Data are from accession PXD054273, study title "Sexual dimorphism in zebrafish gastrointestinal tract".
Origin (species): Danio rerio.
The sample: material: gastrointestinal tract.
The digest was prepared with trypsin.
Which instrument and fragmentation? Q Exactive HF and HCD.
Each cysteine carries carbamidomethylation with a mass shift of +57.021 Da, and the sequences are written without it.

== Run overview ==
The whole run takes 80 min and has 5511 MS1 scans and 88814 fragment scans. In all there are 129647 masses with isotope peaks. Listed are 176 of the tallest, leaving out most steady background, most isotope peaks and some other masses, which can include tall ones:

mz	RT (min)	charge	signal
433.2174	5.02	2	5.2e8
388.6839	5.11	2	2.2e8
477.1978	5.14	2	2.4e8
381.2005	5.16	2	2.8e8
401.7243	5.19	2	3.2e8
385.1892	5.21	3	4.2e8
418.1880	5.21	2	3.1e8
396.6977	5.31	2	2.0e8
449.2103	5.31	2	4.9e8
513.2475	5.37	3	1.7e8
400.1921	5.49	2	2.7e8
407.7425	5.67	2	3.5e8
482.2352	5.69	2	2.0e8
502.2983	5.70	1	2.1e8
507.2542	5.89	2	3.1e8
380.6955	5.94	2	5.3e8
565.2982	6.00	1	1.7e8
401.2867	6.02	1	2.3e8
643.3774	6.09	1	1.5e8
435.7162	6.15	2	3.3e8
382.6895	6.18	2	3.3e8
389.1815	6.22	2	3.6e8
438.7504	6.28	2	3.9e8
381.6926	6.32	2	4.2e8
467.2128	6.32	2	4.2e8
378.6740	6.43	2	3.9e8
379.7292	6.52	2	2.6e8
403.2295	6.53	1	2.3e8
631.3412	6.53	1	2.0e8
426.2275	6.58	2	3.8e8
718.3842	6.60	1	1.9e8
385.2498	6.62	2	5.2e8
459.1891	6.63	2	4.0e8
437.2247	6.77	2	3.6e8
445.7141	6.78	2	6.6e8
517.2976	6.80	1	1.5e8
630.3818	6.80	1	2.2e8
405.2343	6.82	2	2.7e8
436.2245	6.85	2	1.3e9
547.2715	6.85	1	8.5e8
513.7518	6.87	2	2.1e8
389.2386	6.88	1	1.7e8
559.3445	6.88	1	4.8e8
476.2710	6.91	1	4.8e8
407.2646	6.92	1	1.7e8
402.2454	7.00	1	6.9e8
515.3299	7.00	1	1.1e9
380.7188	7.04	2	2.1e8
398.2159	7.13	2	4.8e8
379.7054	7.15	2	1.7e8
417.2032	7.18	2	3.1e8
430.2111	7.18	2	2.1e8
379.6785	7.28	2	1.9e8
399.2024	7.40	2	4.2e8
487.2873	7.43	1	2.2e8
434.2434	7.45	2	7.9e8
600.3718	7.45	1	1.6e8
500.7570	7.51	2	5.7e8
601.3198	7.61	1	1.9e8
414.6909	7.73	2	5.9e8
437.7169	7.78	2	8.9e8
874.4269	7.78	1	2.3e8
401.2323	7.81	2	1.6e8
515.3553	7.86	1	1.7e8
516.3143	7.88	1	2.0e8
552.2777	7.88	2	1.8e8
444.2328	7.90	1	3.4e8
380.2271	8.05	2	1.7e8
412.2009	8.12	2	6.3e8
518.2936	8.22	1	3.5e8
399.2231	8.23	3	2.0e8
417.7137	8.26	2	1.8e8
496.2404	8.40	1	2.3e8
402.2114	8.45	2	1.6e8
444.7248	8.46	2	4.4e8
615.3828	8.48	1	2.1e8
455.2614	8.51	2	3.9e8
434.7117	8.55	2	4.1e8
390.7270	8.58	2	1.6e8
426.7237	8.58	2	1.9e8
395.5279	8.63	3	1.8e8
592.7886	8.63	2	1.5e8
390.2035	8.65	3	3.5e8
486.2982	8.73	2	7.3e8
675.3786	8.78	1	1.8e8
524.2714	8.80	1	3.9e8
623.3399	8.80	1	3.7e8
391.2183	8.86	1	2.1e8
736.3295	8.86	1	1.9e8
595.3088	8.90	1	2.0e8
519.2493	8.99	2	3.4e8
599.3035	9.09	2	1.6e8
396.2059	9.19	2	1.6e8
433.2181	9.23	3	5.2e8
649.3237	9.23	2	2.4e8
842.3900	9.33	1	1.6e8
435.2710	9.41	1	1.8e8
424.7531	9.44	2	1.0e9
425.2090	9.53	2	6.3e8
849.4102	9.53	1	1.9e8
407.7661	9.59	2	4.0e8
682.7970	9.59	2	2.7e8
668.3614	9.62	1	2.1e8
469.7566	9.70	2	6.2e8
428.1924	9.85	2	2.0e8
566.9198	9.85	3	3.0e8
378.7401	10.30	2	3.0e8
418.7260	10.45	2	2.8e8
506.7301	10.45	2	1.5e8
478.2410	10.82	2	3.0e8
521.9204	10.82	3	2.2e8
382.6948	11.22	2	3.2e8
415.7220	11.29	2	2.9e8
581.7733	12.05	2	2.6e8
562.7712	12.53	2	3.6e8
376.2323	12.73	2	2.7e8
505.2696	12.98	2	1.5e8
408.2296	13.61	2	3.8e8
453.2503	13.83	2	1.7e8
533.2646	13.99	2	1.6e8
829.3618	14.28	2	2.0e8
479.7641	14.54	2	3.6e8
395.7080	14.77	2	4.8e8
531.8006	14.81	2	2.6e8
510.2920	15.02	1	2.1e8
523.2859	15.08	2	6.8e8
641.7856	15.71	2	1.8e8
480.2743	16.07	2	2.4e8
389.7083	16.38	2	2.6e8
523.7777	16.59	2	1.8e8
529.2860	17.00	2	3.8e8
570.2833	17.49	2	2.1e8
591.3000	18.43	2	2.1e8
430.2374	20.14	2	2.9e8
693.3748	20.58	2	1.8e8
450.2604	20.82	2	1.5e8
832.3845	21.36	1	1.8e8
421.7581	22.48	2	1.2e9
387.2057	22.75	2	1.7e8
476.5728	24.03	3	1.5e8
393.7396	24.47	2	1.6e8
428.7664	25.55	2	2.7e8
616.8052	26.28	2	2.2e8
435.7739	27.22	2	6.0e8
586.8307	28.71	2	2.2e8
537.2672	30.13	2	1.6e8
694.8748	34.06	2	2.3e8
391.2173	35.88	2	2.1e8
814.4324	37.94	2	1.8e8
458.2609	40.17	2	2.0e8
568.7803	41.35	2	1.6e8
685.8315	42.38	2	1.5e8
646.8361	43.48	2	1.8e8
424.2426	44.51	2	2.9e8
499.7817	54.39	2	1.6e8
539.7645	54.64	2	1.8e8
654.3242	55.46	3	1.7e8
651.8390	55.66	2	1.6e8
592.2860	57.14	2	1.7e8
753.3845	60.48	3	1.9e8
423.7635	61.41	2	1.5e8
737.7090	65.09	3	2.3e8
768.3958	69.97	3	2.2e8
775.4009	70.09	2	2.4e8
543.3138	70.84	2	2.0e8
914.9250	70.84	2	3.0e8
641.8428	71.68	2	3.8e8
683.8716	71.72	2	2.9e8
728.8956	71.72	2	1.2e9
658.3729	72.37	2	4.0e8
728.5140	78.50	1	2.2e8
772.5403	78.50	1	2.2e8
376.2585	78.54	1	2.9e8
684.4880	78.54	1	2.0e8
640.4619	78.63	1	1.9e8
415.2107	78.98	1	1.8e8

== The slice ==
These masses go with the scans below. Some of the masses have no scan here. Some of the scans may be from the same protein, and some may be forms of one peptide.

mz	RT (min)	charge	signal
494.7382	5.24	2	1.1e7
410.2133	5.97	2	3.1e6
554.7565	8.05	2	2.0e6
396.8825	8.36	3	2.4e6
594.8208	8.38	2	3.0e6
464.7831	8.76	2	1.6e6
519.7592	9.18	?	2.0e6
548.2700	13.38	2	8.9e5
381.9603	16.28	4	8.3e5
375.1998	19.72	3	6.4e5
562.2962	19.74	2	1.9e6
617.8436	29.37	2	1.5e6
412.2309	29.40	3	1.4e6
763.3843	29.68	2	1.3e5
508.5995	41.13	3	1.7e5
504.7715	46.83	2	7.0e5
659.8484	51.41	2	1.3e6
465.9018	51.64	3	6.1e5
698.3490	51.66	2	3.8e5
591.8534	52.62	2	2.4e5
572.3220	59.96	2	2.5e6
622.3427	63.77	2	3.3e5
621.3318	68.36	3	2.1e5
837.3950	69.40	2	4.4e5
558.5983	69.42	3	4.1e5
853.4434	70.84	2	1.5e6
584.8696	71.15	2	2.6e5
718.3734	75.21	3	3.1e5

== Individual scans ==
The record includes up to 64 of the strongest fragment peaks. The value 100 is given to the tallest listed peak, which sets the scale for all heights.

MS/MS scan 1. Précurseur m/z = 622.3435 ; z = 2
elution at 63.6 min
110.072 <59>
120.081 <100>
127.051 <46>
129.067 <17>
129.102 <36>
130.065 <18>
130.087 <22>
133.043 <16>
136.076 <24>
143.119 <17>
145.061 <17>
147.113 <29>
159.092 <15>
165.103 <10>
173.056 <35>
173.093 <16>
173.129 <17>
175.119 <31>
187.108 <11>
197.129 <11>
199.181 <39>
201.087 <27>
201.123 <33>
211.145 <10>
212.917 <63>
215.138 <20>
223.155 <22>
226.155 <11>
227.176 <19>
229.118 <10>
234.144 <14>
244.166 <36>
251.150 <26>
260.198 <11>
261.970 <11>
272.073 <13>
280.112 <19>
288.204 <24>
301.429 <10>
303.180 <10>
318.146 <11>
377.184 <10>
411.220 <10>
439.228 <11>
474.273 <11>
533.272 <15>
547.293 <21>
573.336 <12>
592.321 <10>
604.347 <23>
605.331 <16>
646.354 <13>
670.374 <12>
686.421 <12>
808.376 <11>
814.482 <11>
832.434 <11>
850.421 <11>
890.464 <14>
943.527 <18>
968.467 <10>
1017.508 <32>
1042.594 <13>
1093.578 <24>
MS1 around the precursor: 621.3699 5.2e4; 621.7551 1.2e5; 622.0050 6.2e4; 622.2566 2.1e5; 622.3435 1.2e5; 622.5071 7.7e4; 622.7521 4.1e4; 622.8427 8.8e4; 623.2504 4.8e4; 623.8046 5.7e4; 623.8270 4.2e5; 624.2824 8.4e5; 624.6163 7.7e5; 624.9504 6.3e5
Suggested sequence: LIANWLTEQR
Posterior probability: 0.90
Source protein: Complement C4-B isoform X1 (c4, F1Q4X5)
Assigned peaks:
* 175.119 = y1
* 303.180 = y2
* 533.272 = y4
* 646.354 = y5
* 832.434 = y6
* 1017.508 = y8
* 227.176 = b2
* 199.181 = a2
* 159.092 = Imm-W

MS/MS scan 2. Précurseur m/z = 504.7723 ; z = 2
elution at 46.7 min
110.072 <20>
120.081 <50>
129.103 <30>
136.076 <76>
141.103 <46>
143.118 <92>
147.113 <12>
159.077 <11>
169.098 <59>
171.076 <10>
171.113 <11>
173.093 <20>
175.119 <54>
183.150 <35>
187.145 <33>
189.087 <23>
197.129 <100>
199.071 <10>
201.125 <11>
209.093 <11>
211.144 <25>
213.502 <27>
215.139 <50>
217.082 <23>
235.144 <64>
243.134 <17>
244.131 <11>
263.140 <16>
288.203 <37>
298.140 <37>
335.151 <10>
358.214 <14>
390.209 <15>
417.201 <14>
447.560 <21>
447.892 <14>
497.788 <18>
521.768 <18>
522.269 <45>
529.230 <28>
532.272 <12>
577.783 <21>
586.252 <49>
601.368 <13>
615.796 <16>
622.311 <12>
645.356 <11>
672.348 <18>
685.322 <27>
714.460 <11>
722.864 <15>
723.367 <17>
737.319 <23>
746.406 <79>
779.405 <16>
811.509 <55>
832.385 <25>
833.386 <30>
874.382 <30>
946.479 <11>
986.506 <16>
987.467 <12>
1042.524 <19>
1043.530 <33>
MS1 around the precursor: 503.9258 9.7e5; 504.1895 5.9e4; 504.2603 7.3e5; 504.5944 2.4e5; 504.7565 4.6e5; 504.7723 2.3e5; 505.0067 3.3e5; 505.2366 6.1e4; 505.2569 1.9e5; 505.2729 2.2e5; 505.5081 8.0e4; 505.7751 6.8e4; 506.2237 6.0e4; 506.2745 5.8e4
Suggested sequence: YVTIEDLR
Posterior probability: 0.85
Source protein: Keratin 97 (krt97, Q6DHU3) (or a close relative)
Assigned peaks:
* 175.119 = y1
* 288.203 = y2
* 532.272 = y4
* 645.356 = y5
* 746.406 = y6
* 263.140 = b2
* 235.144 = a2
* 136.076 = Imm-Y

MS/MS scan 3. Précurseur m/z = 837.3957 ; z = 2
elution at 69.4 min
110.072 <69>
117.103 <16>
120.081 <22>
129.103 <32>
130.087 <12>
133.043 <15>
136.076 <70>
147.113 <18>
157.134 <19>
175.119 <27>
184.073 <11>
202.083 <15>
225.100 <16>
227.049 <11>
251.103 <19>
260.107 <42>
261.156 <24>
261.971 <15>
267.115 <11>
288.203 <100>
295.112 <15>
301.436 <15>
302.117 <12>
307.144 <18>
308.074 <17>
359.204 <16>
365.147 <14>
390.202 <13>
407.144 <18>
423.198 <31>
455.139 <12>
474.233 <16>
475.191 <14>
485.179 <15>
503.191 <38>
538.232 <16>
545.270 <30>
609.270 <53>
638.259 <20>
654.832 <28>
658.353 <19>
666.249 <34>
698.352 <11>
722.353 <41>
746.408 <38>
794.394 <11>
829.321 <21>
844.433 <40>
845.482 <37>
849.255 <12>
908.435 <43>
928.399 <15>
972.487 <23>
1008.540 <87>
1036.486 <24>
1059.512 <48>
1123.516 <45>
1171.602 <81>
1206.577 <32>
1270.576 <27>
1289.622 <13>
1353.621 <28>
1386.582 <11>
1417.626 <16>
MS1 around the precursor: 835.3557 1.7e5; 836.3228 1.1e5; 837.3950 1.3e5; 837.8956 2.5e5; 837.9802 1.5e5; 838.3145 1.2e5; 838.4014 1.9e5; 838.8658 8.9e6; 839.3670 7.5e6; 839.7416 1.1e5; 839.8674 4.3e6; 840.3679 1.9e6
Compared with scan 2, this peptide measures about 665.25 Da heavier. Recurring here: scan 2's y1, y2 and y6. Moved by the same mass: scan 2's b2 to 928.399 (b7 here).
Suggested sequence: DYSHYYVTIEDLR
Posterior probability: 0.99
Source protein: Keratin 97 (krt97, Q6DHU3) (or a close relative)
Assigned peaks:
* 175.119 = y1
* 288.203 = y2
* 746.408 = y6
* 845.482 = y7
* 1008.540 = y8
* 1171.602 = y9
* 654.832 = y10^2+
* 698.352 = y11^2+
* 503.191 = b4
* 666.249 = b5
* 829.321 = b6
* 928.399 = b7
* 1386.582 = b11
* 485.179 = b4-H2O
* 251.103 = a2
* 638.259 = a5
* 225.100 = int. SH
* 110.072 = Imm-H
* 136.076 = Imm-Y

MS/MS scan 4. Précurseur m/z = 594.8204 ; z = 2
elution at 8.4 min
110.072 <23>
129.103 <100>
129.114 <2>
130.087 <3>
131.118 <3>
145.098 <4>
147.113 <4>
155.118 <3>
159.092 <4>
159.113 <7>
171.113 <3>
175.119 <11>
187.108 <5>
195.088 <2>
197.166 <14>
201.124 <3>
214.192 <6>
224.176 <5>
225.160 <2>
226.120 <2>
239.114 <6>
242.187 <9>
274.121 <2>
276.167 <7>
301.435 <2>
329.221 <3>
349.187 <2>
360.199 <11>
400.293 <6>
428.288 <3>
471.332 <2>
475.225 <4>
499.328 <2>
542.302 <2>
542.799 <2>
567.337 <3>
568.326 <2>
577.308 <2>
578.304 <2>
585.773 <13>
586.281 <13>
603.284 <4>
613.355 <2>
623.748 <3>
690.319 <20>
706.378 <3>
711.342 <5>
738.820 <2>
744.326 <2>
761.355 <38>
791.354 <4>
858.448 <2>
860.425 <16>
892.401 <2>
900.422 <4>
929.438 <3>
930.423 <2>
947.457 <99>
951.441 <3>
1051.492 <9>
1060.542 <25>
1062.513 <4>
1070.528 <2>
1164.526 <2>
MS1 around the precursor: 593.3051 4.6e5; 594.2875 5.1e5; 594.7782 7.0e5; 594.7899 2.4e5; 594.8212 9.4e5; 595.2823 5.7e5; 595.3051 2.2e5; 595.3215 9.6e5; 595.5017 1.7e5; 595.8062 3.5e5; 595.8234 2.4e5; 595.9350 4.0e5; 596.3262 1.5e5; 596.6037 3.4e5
Suggested sequence: KISVASQDNAR
Posterior probability: 0.99
Source protein: Keratin 97 (krt97, Q6DHU3) (or a close relative)
Assigned peaks:
* 175.119 = y1
* 360.199 = y3
* 475.225 = y4
* 603.284 = y5
* 690.319 = y6
* 761.355 = y7
* 860.425 = y8
* 947.457 = y9
* 1060.542 = y10
* 242.187 = b2
* 329.221 = b3
* 428.288 = b4
* 499.328 = b5
* 744.326 = y7-NH3
* 929.438 = y9-H2O
* 930.423 = y9-NH3
* 224.176 = b2-H2O
* 225.160 = b2-NH3
* 214.192 = a2
* 400.293 = a4
* 471.332 = a5
* 159.113 = int. SV-CO
* 171.113 = int. VA
* 187.108 = int. SV
* 201.124 = int. IS
* 129.114 = Imm-R

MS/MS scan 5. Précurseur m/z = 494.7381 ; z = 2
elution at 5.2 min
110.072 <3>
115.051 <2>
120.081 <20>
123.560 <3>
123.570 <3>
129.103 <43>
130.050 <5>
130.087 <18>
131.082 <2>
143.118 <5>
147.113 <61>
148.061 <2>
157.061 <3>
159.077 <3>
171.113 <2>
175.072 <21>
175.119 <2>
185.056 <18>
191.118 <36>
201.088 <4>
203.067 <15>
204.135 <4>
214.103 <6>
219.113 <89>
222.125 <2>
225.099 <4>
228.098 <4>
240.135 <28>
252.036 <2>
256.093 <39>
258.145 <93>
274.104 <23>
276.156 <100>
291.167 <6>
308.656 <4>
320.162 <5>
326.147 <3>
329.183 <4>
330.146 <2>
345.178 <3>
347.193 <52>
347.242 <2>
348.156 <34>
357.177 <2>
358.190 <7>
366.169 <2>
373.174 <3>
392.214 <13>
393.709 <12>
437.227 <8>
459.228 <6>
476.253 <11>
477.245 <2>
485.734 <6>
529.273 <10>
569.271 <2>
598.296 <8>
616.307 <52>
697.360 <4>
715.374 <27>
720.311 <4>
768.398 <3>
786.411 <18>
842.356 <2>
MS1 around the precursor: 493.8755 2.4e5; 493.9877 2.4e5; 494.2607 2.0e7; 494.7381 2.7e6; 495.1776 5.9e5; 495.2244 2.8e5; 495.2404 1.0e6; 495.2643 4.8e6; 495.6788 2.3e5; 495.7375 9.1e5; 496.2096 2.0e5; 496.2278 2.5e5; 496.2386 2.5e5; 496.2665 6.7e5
Suggested sequence: DSAVSHTSGK
Posterior probability: 0.99
Source protein: Ferric-chelate reductase 1 (frrs1b, A0AC58IS14)
Assigned peaks:
* 147.113 = y1
* 204.135 = y2
* 291.167 = y3
* 392.214 = y4
* 529.273 = y5
* 616.307 = y6
* 308.656 = y6^2+
* 715.374 = y7
* 358.190 = y7^2+
* 786.411 = y8
* 393.709 = y8^2+
* 437.227 = y9^2+
* 203.067 = b2
* 274.104 = b3
* 373.174 = b4
* 129.103 = y1-H2O
* 130.087 = y1-NH3
* 598.296 = y6-H2O
* 697.360 = y7-H2O
* 768.398 = y8-H2O
* 185.056 = b2-H2O
* 256.093 = b3-H2O
* 175.072 = a2
* 345.178 = a4
* 485.734 = p-H2O^2+
* 240.135 = int. SAV-H2O
* 258.145 = int. SAV
* 326.147 = int. SHT
* 110.072 = Imm-H

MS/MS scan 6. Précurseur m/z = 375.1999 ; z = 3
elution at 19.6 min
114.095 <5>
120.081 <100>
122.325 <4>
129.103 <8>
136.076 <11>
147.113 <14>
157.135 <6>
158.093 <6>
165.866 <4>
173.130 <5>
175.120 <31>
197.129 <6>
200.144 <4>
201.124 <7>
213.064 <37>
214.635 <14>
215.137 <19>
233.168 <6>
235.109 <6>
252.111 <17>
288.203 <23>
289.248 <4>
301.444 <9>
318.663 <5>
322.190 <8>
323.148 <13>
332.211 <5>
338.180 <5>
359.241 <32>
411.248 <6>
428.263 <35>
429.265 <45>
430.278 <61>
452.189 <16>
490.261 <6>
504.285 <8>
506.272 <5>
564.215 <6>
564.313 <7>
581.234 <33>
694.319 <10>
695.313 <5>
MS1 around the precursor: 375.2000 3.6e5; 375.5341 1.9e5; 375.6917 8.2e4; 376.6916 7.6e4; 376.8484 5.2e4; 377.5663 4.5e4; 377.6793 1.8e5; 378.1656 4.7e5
Suggested sequence: NHAEELAALR
Posterior probability: 0.99
Source protein: Keratin 97 (krt97, Q6DHU3) (or a close relative)
Assigned peaks:
* 175.120 = y1
* 288.203 = y2
* 359.241 = y3
* 430.278 = y4
* 252.111 = b2
* 323.148 = b3
* 452.189 = b4
* 581.234 = b5
* 694.319 = b6
* 158.093 = y1-NH3

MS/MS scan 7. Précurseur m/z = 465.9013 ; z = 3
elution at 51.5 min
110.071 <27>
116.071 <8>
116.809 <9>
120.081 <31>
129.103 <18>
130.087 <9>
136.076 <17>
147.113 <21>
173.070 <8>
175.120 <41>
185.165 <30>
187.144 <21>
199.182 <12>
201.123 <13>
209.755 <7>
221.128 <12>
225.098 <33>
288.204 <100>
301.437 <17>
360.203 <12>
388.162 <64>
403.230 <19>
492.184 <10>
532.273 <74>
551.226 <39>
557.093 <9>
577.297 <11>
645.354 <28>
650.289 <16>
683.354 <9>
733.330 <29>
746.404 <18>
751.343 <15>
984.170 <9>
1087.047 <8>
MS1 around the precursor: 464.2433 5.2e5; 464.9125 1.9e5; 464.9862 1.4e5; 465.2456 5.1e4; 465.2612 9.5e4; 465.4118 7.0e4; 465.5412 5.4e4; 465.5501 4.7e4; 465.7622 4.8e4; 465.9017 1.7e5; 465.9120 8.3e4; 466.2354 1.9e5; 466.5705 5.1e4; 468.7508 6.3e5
Against scan 3, this peptide measures about 278.09 Da lighter. The peaks in common include that scan's y1, y2 and y6. Shifted by that mass: scan 3's b4 to 225.098 (b2 here), b5 to 388.162 (b3 here), b6 to 551.226 (b4 here), b7 to 650.289 (b5 here).
Suggested sequence: SHYYVTIEDLR
Posterior probability: 0.99
Source protein: Keratin 97 (krt97, Q6DHU3) (or a close relative)
Assigned peaks:
* 175.120 = y1
* 288.204 = y2
* 403.230 = y3
* 532.273 = y4
* 645.354 = y5
* 746.404 = y6
* 225.098 = b2
* 388.162 = b3
* 551.226 = b4
* 650.289 = b5
* 751.343 = b6
* 577.297 = y9-H2O^2+
* 733.330 = b6-H2O
* 201.123 = int. VT
* 110.071 = Imm-H
* 136.076 = Imm-Y

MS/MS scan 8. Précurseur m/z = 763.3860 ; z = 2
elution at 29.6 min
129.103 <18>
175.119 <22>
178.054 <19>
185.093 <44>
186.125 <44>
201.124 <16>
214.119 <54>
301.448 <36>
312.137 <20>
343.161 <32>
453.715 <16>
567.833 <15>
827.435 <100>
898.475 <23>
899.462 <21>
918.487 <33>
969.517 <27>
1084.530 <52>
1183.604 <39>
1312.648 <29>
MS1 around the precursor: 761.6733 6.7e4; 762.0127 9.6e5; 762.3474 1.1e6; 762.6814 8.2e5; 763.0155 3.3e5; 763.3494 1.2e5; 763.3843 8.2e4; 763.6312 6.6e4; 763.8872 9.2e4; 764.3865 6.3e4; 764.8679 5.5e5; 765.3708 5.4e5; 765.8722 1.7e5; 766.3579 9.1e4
Suggested sequence: NVEVDAAPQQDLAR
Posterior probability: 0.99
Source protein: Keratin 97 (krt97, Q6DHU3) (or a close relative)
Assigned peaks:
* 175.119 = y1
* 827.435 = y7
* 898.475 = y8
* 969.517 = y9
* 1084.530 = y10
* 1183.604 = y11
* 1312.648 = y12
* 214.119 = b2
* 343.161 = b3
* 186.125 = a2

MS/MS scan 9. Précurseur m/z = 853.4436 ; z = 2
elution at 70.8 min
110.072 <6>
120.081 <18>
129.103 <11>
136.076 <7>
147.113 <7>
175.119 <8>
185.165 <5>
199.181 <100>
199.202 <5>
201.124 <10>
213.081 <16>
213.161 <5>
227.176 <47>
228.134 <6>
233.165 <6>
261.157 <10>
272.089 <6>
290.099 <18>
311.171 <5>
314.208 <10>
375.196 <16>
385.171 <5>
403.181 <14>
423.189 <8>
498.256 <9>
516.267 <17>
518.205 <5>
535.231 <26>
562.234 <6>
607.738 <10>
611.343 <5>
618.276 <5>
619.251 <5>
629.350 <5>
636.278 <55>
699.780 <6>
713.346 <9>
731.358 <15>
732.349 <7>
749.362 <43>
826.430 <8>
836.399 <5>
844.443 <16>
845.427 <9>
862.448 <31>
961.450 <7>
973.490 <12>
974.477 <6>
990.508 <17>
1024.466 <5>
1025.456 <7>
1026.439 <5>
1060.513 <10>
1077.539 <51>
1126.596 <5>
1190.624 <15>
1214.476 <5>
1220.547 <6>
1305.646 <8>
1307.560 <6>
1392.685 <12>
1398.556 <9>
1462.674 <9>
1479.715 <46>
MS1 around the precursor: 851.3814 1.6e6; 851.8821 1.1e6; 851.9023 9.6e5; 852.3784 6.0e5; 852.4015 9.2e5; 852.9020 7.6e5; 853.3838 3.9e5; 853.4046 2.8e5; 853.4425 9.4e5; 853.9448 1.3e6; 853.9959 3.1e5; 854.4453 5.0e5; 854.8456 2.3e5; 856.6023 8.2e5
Suggested sequence: LISSDLSQLLTCNNK
Posterior probability: 0.99
Source protein: Ferric-chelate reductase 1 (frrs1b, A0AC58IS14)
Assigned peaks:
* 147.113 = y1
* 261.157 = y2
* 375.196 = y3
* 535.231 = y4
* 636.278 = y5
* 749.362 = y6
* 862.448 = y7
* 990.508 = y8
* 1077.539 = y9
* 1190.624 = y10
* 1305.646 = y11
* 1392.685 = y12
* 1479.715 = y13
* 227.176 = b2
* 314.208 = b3
* 516.267 = b5
* 629.350 = b6
* 844.443 = b8
* 129.103 = y1-H2O
* 518.205 = y4-NH3
* 619.251 = y5-NH3
* 731.358 = y6-H2O
* 845.427 = y7-NH3
* 1060.513 = y9-NH3
* 1462.674 = y13-NH3
* 498.256 = b5-H2O
* 611.343 = b6-H2O
* 826.430 = b8-H2O
* 199.181 = a2
* 201.124 = int. IS
* 272.089 = int. SSD-H2O
* 290.099 = int. SSD
* 403.181 = int. ISSD

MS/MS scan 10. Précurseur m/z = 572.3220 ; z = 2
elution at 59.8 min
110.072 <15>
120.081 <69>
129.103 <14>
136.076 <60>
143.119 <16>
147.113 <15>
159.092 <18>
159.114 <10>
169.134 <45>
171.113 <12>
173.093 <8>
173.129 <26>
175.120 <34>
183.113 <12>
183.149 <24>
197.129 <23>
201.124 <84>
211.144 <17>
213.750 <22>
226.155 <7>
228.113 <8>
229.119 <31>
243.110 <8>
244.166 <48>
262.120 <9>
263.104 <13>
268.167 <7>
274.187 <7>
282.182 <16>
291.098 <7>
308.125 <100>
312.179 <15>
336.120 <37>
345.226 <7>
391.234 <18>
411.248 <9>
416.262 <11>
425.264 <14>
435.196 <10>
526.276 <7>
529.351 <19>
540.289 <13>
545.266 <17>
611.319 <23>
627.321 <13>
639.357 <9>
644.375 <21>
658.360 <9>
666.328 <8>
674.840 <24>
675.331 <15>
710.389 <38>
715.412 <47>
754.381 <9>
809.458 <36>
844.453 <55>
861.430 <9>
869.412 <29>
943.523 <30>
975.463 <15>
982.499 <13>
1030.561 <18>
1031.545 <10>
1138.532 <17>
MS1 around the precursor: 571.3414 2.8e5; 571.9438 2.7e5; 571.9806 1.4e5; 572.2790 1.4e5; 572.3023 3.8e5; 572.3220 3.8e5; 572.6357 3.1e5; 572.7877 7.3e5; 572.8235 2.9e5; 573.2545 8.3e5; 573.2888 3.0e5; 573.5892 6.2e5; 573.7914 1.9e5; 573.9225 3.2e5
Suggested sequence: LSVEADIAGLR
Posterior probability: 0.99
Source protein: Keratin 97 (krt97, Q6DHU3) (or a close relative)
Assigned peaks:
* 175.120 = y1
* 345.226 = y3
* 416.262 = y4
* 529.351 = y5
* 644.375 = y6
* 715.412 = y7
* 844.453 = y8
* 943.523 = y9
* 1030.561 = y10
* 201.124 = b2
* 183.113 = b2-H2O
* 282.182 = b3-H2O
* 173.129 = a2
Further peaks fit a co-eluting peptide: VAPVPLYNSFTDVHR [z=3] - b2 171.113, b3 268.167, y2 312.179, y3 411.248, y4 526.276, y5 627.321, y7 861.430, y8 975.463, y9 1138.532

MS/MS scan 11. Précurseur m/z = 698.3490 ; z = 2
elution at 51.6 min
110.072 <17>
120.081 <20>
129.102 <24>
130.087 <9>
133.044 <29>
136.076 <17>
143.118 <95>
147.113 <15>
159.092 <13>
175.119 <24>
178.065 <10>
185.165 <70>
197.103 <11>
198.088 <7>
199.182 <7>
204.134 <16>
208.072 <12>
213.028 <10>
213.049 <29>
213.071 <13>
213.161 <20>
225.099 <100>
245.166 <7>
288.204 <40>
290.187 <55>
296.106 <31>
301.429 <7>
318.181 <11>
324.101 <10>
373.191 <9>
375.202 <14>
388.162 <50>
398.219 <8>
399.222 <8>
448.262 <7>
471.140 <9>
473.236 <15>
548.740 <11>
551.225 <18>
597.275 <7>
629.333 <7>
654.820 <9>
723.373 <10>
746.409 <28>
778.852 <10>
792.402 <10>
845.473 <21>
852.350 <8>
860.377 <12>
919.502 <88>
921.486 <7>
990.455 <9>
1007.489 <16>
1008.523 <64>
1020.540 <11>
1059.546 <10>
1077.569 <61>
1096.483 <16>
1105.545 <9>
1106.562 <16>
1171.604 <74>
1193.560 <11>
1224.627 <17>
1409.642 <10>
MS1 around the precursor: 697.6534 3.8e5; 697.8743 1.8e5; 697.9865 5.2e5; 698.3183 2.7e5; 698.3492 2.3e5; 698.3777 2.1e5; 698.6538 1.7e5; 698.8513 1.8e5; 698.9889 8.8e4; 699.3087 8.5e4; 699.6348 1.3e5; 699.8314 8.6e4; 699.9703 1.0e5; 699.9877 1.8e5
The same neutral mass as scan 7, in a different charge state and at about the same time. The peaks in common include that scan's b2, b3, b4, y1, y2 and y6.
Suggested sequence: SHYYVTIEDLR
Posterior probability: 0.99
Source protein: Keratin 97 (krt97, Q6DHU3) (or a close relative)
Assigned peaks:
* 175.119 = y1
* 288.204 = y2
* 746.409 = y6
* 845.473 = y7
* 1171.604 = y9
* 225.099 = b2
* 388.162 = b3
* 551.225 = b4
* 197.103 = a2
* 110.072 = Imm-H
* 136.076 = Imm-Y

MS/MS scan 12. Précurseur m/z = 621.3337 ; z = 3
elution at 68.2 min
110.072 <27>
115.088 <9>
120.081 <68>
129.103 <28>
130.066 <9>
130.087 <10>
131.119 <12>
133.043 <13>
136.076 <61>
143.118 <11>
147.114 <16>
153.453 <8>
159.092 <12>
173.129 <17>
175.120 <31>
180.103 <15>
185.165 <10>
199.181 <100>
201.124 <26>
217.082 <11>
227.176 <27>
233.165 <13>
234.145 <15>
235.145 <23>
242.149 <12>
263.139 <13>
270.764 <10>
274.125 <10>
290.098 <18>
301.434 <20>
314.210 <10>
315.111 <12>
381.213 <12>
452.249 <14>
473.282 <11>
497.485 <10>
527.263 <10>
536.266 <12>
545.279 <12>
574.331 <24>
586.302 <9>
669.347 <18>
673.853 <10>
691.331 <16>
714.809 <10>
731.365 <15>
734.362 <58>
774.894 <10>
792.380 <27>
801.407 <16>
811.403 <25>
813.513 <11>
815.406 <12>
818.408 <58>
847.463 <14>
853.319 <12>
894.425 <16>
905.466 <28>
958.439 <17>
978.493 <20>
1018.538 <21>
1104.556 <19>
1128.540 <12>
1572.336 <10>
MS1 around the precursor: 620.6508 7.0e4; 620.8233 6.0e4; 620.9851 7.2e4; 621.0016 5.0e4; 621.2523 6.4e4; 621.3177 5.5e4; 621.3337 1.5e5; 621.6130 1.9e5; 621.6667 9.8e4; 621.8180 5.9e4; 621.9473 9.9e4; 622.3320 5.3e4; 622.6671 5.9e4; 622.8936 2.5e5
Compared with scan 9, the neutral mass is about 156.11 Da heavier. The peaks in common include scan 9's b2 and b3. Shifted by that mass: scan 9's y4 to 691.331 (y5 here), y5 to 792.380 (y6 here), y6 to 905.466 (y7 here), y7 to 1018.538 (y8 here).
Suggested sequence: LISSDLSQLLTCNNKR
Posterior probability: 0.99
Source protein: Ferric-chelate reductase 1 (frrs1b, A0AC58IS14)
Assigned peaks:
* 175.120 = y1
* 691.331 = y5
* 792.380 = y6
* 905.466 = y7
* 1018.538 = y8
* 673.853 = y11^2+
* 731.365 = y12^2+
* 774.894 = y13^2+
* 818.408 = y14^2+
* 227.176 = b2
* 314.210 = b3
* 199.181 = a2
* 290.098 = int. SSD
* 133.043 = Imm-C(cam)
Further peaks fit a co-eluting peptide: LGLM[+15.9949]EMVAFSK [z=2] - y1 147.114, y2 234.145, y3 381.213, y4 452.249, y7 811.403, y8 958.439, y10 1128.540

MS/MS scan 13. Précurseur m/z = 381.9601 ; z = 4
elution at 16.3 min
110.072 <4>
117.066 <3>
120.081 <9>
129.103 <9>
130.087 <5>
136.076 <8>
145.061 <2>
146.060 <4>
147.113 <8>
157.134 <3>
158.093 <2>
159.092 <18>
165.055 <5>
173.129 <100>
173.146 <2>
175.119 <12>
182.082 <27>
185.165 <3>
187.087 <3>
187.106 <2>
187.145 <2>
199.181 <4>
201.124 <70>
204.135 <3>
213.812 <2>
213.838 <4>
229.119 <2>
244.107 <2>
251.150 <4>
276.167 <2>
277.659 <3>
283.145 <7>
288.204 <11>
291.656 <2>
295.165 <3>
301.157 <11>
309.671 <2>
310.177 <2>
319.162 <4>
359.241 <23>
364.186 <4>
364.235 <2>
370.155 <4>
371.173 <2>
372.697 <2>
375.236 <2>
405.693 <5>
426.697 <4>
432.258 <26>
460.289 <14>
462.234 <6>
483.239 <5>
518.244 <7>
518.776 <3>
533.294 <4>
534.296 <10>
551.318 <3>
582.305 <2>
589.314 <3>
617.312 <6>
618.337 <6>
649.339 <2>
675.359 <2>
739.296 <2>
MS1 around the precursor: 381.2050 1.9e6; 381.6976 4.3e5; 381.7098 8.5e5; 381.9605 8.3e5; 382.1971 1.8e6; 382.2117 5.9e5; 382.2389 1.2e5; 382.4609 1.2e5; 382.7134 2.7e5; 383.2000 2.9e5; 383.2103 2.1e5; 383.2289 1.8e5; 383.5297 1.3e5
Suggested sequence: unassigned

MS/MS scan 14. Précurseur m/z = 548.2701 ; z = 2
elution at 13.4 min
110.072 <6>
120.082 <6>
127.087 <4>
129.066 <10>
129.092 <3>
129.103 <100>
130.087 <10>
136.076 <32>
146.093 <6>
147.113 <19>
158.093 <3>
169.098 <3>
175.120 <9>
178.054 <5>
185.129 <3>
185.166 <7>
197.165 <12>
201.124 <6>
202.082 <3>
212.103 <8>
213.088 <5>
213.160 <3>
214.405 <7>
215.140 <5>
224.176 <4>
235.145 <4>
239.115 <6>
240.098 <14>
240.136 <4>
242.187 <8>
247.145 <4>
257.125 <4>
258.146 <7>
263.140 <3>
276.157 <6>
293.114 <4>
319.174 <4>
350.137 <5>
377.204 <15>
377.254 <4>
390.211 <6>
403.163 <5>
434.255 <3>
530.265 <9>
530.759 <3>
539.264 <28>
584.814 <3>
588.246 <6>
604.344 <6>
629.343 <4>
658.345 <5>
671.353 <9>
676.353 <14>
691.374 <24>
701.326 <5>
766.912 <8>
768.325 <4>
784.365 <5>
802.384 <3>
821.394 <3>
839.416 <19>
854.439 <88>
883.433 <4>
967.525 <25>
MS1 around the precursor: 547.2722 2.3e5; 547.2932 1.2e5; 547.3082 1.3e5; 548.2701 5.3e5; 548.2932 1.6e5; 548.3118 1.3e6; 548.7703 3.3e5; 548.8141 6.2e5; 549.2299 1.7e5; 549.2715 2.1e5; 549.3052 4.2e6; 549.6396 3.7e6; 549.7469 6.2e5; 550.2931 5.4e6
Suggested sequence: QQYEGITEK
Posterior probability: 0.90
Source protein: Keratin 97 (krt97, Q6DHU3) (or a close relative)
Assigned peaks:
* 147.113 = y1
* 276.157 = y2
* 377.204 = y3
* 676.353 = y6
* 839.416 = y7
* 257.125 = b2
* 129.103 = y1-H2O
* 130.087 = y1-NH3
* 258.146 = y2-H2O
* 658.345 = y6-H2O
* 239.115 = b2-H2O
* 240.098 = b2-NH3
* 403.163 = b3-NH3
* 588.246 = b5-H2O
* 701.326 = b6-H2O
* 539.264 = p-H2O^2+
* 350.137 = int. YEG
* 136.076 = Imm-Y
Further peaks fit a co-eluting peptide: KIYSTLAGSR [z=2] - y1 175.120, b2 242.187, y3 319.174, y4 390.211, y6 604.344, y7 691.374, y8 854.439, y9 967.525

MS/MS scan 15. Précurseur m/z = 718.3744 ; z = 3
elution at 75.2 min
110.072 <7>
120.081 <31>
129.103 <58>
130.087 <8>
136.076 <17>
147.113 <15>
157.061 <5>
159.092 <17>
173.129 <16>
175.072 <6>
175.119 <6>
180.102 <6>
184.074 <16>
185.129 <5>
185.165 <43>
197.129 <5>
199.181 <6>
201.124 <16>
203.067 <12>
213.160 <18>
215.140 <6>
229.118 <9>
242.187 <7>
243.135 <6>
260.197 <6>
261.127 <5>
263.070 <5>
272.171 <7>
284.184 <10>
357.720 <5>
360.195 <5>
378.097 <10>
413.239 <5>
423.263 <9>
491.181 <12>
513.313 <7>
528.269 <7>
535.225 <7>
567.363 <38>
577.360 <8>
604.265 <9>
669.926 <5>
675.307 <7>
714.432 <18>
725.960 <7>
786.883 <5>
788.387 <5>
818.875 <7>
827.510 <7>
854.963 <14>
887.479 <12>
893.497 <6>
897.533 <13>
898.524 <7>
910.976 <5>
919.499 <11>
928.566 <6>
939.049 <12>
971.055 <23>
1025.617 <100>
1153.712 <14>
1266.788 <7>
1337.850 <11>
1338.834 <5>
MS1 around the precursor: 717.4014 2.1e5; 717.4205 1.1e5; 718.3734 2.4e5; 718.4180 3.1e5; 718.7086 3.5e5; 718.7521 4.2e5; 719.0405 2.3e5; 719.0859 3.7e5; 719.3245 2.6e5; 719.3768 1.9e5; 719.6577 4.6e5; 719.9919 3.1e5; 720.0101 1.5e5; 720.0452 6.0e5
Suggested sequence: SDLEM[+15.9949]QIEGLKEELVYLK
Posterior probability: 0.90
Source protein: Keratin 97 (krt97, Q6DHU3) (or a close relative)
Assigned peaks:
* 147.113 = y1
* 260.197 = y2
* 423.263 = y3
* 893.497 = y7
* 854.963 = y14^2+
* 919.499 = y15^2+
* 203.067 = b2
* 129.103 = y1-H2O
* 130.087 = y1-NH3
* 242.187 = y2-H2O
* 910.976 = y15-NH3^2+
* 175.072 = a2
* 136.076 = Imm-Y
Further peaks fit a co-eluting peptide: VLM[+15.9949]DDLIALKPTIFPVVPR [z=3] - y1 175.119, b2 213.160, y2 272.171, b3 360.195, y5 567.363, y6 714.432, y8 928.566, y9 1025.617, y10 1153.712

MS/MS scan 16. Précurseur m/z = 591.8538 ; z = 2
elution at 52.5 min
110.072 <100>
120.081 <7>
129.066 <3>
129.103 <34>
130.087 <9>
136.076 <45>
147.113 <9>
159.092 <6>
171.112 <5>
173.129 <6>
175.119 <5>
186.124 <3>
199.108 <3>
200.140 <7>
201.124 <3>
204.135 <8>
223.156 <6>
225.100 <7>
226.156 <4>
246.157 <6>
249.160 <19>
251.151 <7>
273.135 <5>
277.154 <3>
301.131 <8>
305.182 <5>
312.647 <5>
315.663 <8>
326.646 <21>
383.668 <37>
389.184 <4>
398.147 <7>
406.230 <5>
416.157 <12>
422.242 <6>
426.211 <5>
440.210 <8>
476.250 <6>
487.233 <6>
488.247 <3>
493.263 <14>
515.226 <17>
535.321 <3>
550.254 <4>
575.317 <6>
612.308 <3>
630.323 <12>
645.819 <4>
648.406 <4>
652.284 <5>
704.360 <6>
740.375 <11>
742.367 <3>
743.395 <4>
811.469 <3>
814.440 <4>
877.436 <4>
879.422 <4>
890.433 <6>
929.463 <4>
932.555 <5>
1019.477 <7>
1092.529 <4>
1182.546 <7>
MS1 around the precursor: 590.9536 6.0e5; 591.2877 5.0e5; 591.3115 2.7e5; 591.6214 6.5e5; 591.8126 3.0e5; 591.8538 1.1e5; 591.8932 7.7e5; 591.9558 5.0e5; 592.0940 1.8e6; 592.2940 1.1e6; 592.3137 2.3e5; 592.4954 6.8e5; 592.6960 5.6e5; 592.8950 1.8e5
Suggested sequence: HLLGQFGAIVK
Posterior probability: 0.45
Source protein: Matrin 3-like 1.1 isoform X1 (matr3l1.1, A0AC58H6C7), if the peptide is right
Assigned peaks:
* 147.113 = y1
* 932.555 = y9
* 251.151 = b2
* 129.103 = y1-H2O
* 130.087 = y1-NH3
* 223.156 = a2
* 110.072 = Imm-H
* 120.081 = Imm-F
Further peaks fit a co-eluting peptide: HYDVHNLYGLSHTKPTYDALHSTTGK [z=5] - y2 204.135, b2 301.131, y3 305.182, y4 406.230, b3 416.157, y5 493.263, b4 515.226, y6 630.323, b5 652.284, y8 814.440, y9 929.463, y10 1092.529

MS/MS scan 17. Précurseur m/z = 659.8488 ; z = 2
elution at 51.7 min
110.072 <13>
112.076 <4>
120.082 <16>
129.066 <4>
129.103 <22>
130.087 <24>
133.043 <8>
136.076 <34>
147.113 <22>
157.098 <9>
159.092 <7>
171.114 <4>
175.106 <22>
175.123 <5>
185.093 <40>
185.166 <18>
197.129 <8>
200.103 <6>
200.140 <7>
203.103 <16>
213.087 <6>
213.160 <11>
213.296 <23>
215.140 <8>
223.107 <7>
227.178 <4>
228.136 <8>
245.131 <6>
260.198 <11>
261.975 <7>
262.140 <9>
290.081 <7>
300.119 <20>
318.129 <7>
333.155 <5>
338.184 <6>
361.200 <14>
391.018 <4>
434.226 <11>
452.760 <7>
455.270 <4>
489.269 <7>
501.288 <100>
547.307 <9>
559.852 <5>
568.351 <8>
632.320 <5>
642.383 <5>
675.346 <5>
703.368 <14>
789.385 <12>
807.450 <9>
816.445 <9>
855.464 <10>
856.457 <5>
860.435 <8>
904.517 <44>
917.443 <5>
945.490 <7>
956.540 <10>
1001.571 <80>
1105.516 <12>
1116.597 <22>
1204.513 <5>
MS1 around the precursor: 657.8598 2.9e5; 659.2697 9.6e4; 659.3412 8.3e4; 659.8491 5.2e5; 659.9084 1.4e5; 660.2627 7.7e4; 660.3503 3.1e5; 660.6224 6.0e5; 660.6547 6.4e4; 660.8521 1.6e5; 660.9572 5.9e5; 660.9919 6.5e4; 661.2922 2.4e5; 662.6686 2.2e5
Suggested sequence: TTDPPFIITADK
Posterior probability: 0.99
Source protein: Ferric-chelate reductase 1 (frrs1b, A0AC58IS14)
Assigned peaks:
* 147.113 = y1
* 262.140 = y2
* 434.226 = y4
* 547.307 = y5
* 904.517 = y8
* 452.760 = y8^2+
* 1001.571 = y9
* 501.288 = y9^2+
* 1116.597 = y10
* 203.103 = b2
* 318.129 = b3
* 129.103 = y1-H2O
* 130.087 = y1-NH3
* 642.383 = y6-H2O
* 185.093 = b2-H2O
* 300.119 = b3-H2O
* 175.106 = a2
* 197.129 = int. IT-H2O
* 213.087 = int. DP
* 215.140 = int. IT
* 227.178 = int. II
* 245.131 = int. PF
* 455.270 = int. PPFI
* 568.351 = int. PPFII
* 120.082 = Imm-F

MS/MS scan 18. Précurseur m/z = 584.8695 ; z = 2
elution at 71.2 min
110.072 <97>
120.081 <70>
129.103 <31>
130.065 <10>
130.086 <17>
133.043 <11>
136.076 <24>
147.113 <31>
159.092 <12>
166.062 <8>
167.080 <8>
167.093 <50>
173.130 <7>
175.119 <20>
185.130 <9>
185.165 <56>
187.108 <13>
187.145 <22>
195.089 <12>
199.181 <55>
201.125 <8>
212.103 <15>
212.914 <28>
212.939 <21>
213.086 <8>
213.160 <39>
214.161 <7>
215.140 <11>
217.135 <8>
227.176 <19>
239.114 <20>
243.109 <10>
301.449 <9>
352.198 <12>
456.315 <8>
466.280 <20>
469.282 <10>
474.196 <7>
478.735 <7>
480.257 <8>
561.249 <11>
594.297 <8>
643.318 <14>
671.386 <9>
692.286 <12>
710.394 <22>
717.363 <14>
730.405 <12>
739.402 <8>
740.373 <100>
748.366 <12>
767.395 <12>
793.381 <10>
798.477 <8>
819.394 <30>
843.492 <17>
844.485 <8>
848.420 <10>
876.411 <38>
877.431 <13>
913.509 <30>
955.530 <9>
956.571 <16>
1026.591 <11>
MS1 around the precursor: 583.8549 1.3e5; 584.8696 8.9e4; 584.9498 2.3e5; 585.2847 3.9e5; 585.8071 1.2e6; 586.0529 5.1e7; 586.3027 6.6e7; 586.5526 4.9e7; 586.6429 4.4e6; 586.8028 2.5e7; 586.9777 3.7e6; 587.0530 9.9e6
Suggested sequence: VLIINQILDK
Posterior probability: 0.90
Source protein: Complement C4-B isoform X1 (c4, F1Q4X5)
Assigned peaks:
* 147.113 = y1
* 730.405 = y6
* 843.492 = y7
* 956.571 = y8
* 213.160 = b2
* 129.103 = y1-H2O
* 130.086 = y1-NH3
* 185.165 = a2

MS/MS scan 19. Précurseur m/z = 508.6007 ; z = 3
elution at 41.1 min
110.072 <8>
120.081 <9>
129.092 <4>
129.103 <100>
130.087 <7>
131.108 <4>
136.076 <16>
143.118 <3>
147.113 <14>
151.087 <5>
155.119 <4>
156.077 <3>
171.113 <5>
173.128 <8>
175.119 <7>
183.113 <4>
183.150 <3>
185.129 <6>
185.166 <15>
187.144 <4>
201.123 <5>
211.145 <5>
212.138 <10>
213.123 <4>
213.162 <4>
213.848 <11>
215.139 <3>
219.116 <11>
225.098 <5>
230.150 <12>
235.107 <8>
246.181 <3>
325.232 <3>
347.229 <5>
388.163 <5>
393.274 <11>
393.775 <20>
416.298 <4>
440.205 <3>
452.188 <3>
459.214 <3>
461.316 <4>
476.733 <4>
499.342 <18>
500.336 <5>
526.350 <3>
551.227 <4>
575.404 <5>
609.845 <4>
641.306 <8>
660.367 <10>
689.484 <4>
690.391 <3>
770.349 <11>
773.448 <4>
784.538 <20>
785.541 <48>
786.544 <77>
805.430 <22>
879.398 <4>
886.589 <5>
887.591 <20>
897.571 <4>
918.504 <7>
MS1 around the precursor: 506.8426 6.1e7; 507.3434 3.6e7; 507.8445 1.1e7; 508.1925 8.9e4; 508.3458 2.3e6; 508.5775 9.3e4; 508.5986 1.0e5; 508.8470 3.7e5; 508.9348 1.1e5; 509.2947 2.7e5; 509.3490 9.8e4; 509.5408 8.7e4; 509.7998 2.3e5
Compared with scan 11, the neutral mass is about 128.10 Da heavier. Recurring here: scan 11's b2, b3 and b4. Shifted by that mass: that scan's y2 to 416.298 (y3 here).
Suggested sequence: SHYYVTIEDLRK
Posterior probability: 0.85
Source protein: Keratin 97 (krt97, Q6DHU3) (or a close relative)
Assigned peaks:
* 147.113 = y1
* 416.298 = y3
* 660.367 = y5
* 773.448 = y6
* 225.098 = b2
* 388.163 = b3
* 551.227 = b4
* 129.103 = y1-H2O
* 130.087 = y1-NH3
* 110.072 = Imm-H
* 136.076 = Imm-Y

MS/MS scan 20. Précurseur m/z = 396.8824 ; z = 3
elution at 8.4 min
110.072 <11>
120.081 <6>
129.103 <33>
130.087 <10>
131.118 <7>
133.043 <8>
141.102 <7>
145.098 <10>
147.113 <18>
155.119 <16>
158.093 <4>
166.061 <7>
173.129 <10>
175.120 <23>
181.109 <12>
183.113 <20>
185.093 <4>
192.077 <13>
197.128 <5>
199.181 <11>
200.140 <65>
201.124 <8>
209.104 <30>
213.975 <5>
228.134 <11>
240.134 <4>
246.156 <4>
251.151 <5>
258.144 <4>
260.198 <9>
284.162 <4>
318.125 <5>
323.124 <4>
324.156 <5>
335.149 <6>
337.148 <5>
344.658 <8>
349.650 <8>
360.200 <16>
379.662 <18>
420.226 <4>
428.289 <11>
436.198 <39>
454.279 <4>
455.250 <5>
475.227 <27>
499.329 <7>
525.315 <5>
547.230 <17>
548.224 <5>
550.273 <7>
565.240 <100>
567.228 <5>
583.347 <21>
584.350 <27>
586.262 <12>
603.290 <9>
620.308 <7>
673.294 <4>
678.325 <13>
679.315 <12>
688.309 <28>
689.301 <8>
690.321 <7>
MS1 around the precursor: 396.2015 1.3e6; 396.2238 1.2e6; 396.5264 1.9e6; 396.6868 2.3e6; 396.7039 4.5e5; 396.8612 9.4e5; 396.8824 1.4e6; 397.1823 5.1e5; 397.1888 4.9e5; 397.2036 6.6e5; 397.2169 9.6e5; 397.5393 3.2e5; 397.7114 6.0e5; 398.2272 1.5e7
The same neutral mass as scan 4, at another charge and at about the same time. Shared peaks include that scan's b4, b5, y1, y3, y4, y5 and y6.
Suggested sequence: KISVASQDNAR
Posterior probability: 0.99
Source protein: Keratin 97 (krt97, Q6DHU3) (or a close relative)
Assigned peaks:
* 175.120 = y1
* 246.156 = y2
* 360.200 = y3
* 475.227 = y4
* 603.290 = y5
* 690.321 = y6
* 428.289 = b4
* 499.329 = b5
* 158.093 = y1-NH3
* 586.262 = y5-NH3
* 673.294 = y6-NH3
* 337.148 = y6-NH3^2+

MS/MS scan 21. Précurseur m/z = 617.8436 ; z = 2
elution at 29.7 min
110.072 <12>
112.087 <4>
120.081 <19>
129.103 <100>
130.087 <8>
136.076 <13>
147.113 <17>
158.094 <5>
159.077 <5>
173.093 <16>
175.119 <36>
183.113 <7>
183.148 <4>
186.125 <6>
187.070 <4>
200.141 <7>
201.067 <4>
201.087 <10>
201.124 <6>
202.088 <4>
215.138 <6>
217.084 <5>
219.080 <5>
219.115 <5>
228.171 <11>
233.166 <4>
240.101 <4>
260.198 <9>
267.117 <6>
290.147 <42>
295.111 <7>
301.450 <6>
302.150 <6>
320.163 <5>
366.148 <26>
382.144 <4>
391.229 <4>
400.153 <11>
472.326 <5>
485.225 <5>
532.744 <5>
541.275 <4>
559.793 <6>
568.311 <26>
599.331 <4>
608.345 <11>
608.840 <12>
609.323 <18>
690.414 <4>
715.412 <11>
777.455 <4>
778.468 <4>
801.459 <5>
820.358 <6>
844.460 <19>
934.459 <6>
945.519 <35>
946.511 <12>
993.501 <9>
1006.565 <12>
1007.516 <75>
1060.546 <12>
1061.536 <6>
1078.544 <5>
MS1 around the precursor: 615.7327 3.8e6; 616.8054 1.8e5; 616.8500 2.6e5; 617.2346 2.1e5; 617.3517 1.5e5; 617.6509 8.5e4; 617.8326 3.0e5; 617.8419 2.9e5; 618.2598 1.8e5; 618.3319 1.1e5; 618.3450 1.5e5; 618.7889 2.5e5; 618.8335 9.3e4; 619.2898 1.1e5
Suggested sequence: VKYENELALR
Posterior probability: 0.99
Source protein: Keratin 97 (krt97, Q6DHU3) (or a close relative)
Assigned peaks:
* 175.119 = y1
* 472.326 = y4
* 715.412 = y6
* 844.460 = y7
* 1007.516 = y8
* 568.311 = y9^2+
* 228.171 = b2
* 158.094 = y1-NH3
* 559.793 = y9-NH3^2+
* 608.840 = p-H2O^2+
* 112.087 = Imm-R-NH3
* 136.076 = Imm-Y

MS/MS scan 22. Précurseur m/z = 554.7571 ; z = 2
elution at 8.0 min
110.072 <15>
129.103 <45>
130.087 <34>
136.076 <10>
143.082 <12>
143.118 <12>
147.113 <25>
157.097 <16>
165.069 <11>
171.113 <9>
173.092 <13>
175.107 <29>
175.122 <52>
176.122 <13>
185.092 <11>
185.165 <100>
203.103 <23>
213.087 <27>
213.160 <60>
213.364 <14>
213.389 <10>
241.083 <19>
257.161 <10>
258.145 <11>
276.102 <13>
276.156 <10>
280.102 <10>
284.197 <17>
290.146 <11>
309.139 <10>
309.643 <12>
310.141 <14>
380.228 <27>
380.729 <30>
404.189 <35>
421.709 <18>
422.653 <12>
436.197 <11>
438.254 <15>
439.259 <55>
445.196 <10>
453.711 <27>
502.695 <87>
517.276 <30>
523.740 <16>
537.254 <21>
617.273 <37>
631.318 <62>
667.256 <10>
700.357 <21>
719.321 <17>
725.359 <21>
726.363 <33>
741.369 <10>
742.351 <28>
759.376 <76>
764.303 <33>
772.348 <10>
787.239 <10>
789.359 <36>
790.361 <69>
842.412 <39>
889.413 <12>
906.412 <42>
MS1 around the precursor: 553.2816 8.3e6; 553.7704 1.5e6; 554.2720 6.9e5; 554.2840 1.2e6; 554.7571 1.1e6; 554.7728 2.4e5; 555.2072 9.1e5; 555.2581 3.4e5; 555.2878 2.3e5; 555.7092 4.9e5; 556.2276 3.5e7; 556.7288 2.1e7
Suggested sequence: TTM[+15.9949]QNLNDR
Posterior probability: 0.99
Source protein: Keratin 97 (krt97, Q6DHU3) (or a close relative)
Assigned peaks:
* 290.146 = y2
* 404.189 = y3
* 517.276 = y4
* 631.318 = y5
* 759.376 = y6
* 906.412 = y7
* 453.711 = y7^2+
* 203.103 = b2
* 741.369 = y6-H2O
* 742.351 = y6-NH3
* 842.412 = y7-CH4SO
* 421.709 = y7-CH4SO^2+
* 445.196 = y7-NH3^2+
* 185.092 = b2-H2O
* 175.107 = a2

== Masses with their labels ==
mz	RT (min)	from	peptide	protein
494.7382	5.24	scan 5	DSAVSHTSGK	frrs1b
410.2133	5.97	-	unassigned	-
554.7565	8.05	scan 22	TTM[+15.9949]QNLNDR	krt97 (or a close relative)
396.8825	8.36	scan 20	KISVASQDNAR	krt97 (or a close relative)
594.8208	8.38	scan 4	KISVASQDNAR	krt97 (or a close relative)
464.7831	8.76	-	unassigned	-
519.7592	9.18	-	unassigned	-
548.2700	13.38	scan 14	QQYEGITEK	krt97 (or a close relative)
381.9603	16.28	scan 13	unassigned	-
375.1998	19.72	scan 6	NHAEELAALR	krt97 (or a close relative)
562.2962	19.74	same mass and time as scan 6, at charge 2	NHAEELAALR	krt97 (or a close relative)
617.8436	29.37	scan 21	VKYENELALR	krt97 (or a close relative)
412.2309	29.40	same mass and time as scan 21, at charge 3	VKYENELALR	krt97 (or a close relative)
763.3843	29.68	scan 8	NVEVDAAPQQDLAR	krt97 (or a close relative)
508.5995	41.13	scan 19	SHYYVTIEDLRK	krt97 (or a close relative)
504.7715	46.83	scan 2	YVTIEDLR	krt97 (or a close relative)
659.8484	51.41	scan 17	TTDPPFIITADK	frrs1b
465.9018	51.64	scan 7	SHYYVTIEDLR	krt97 (or a close relative)
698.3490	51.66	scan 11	SHYYVTIEDLR	krt97 (or a close relative)
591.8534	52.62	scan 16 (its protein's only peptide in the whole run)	HLLGQFGAIVK (only a guess)	matr3l1.1, if the peptide is right (rests on one peptide)
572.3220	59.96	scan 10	LSVEADIAGLR	krt97 (or a close relative)
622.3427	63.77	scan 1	LIANWLTEQR	Complement C4-B isoform X1 (F1Q4X5)
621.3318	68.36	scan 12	LISSDLSQLLTCNNKR	frrs1b
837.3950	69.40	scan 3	DYSHYYVTIEDLR	krt97 (or a close relative)
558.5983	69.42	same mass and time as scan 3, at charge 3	DYSHYYVTIEDLR	krt97 (or a close relative)
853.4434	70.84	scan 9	LISSDLSQLLTCNNK	frrs1b
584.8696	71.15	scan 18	VLIINQILDK	Complement C4-B isoform X1 (F1Q4X5)
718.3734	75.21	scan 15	SDLEM[+15.9949]QIEGLKEELVYLK	krt97 (or a close relative)

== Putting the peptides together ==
- Scans 1 and 18: 2 peptides of Complement C4-B isoform X1 (c4, F1Q4X5). These scans cover residues 178-187 and 1245-1254 of its 1700 residues.
- Scans 2, 3, 4, 6, 7, 8, 10, 11, 14, 15, 19, 20, 21 and 22: 12 peptides of Keratin 97 (krt97, Q6DHU3). These scans cover residues 81-89, 124-148, 165-185, 196-213, 215-224, 233-246 and 253-261 of its 438 residues.
- Scans 5, 9, 12 and 17: 4 peptides of Ferric-chelate reductase 1 (frrs1b, A0AC58IS14). These scans cover residues 42-53 and 99-124 of its 609 residues.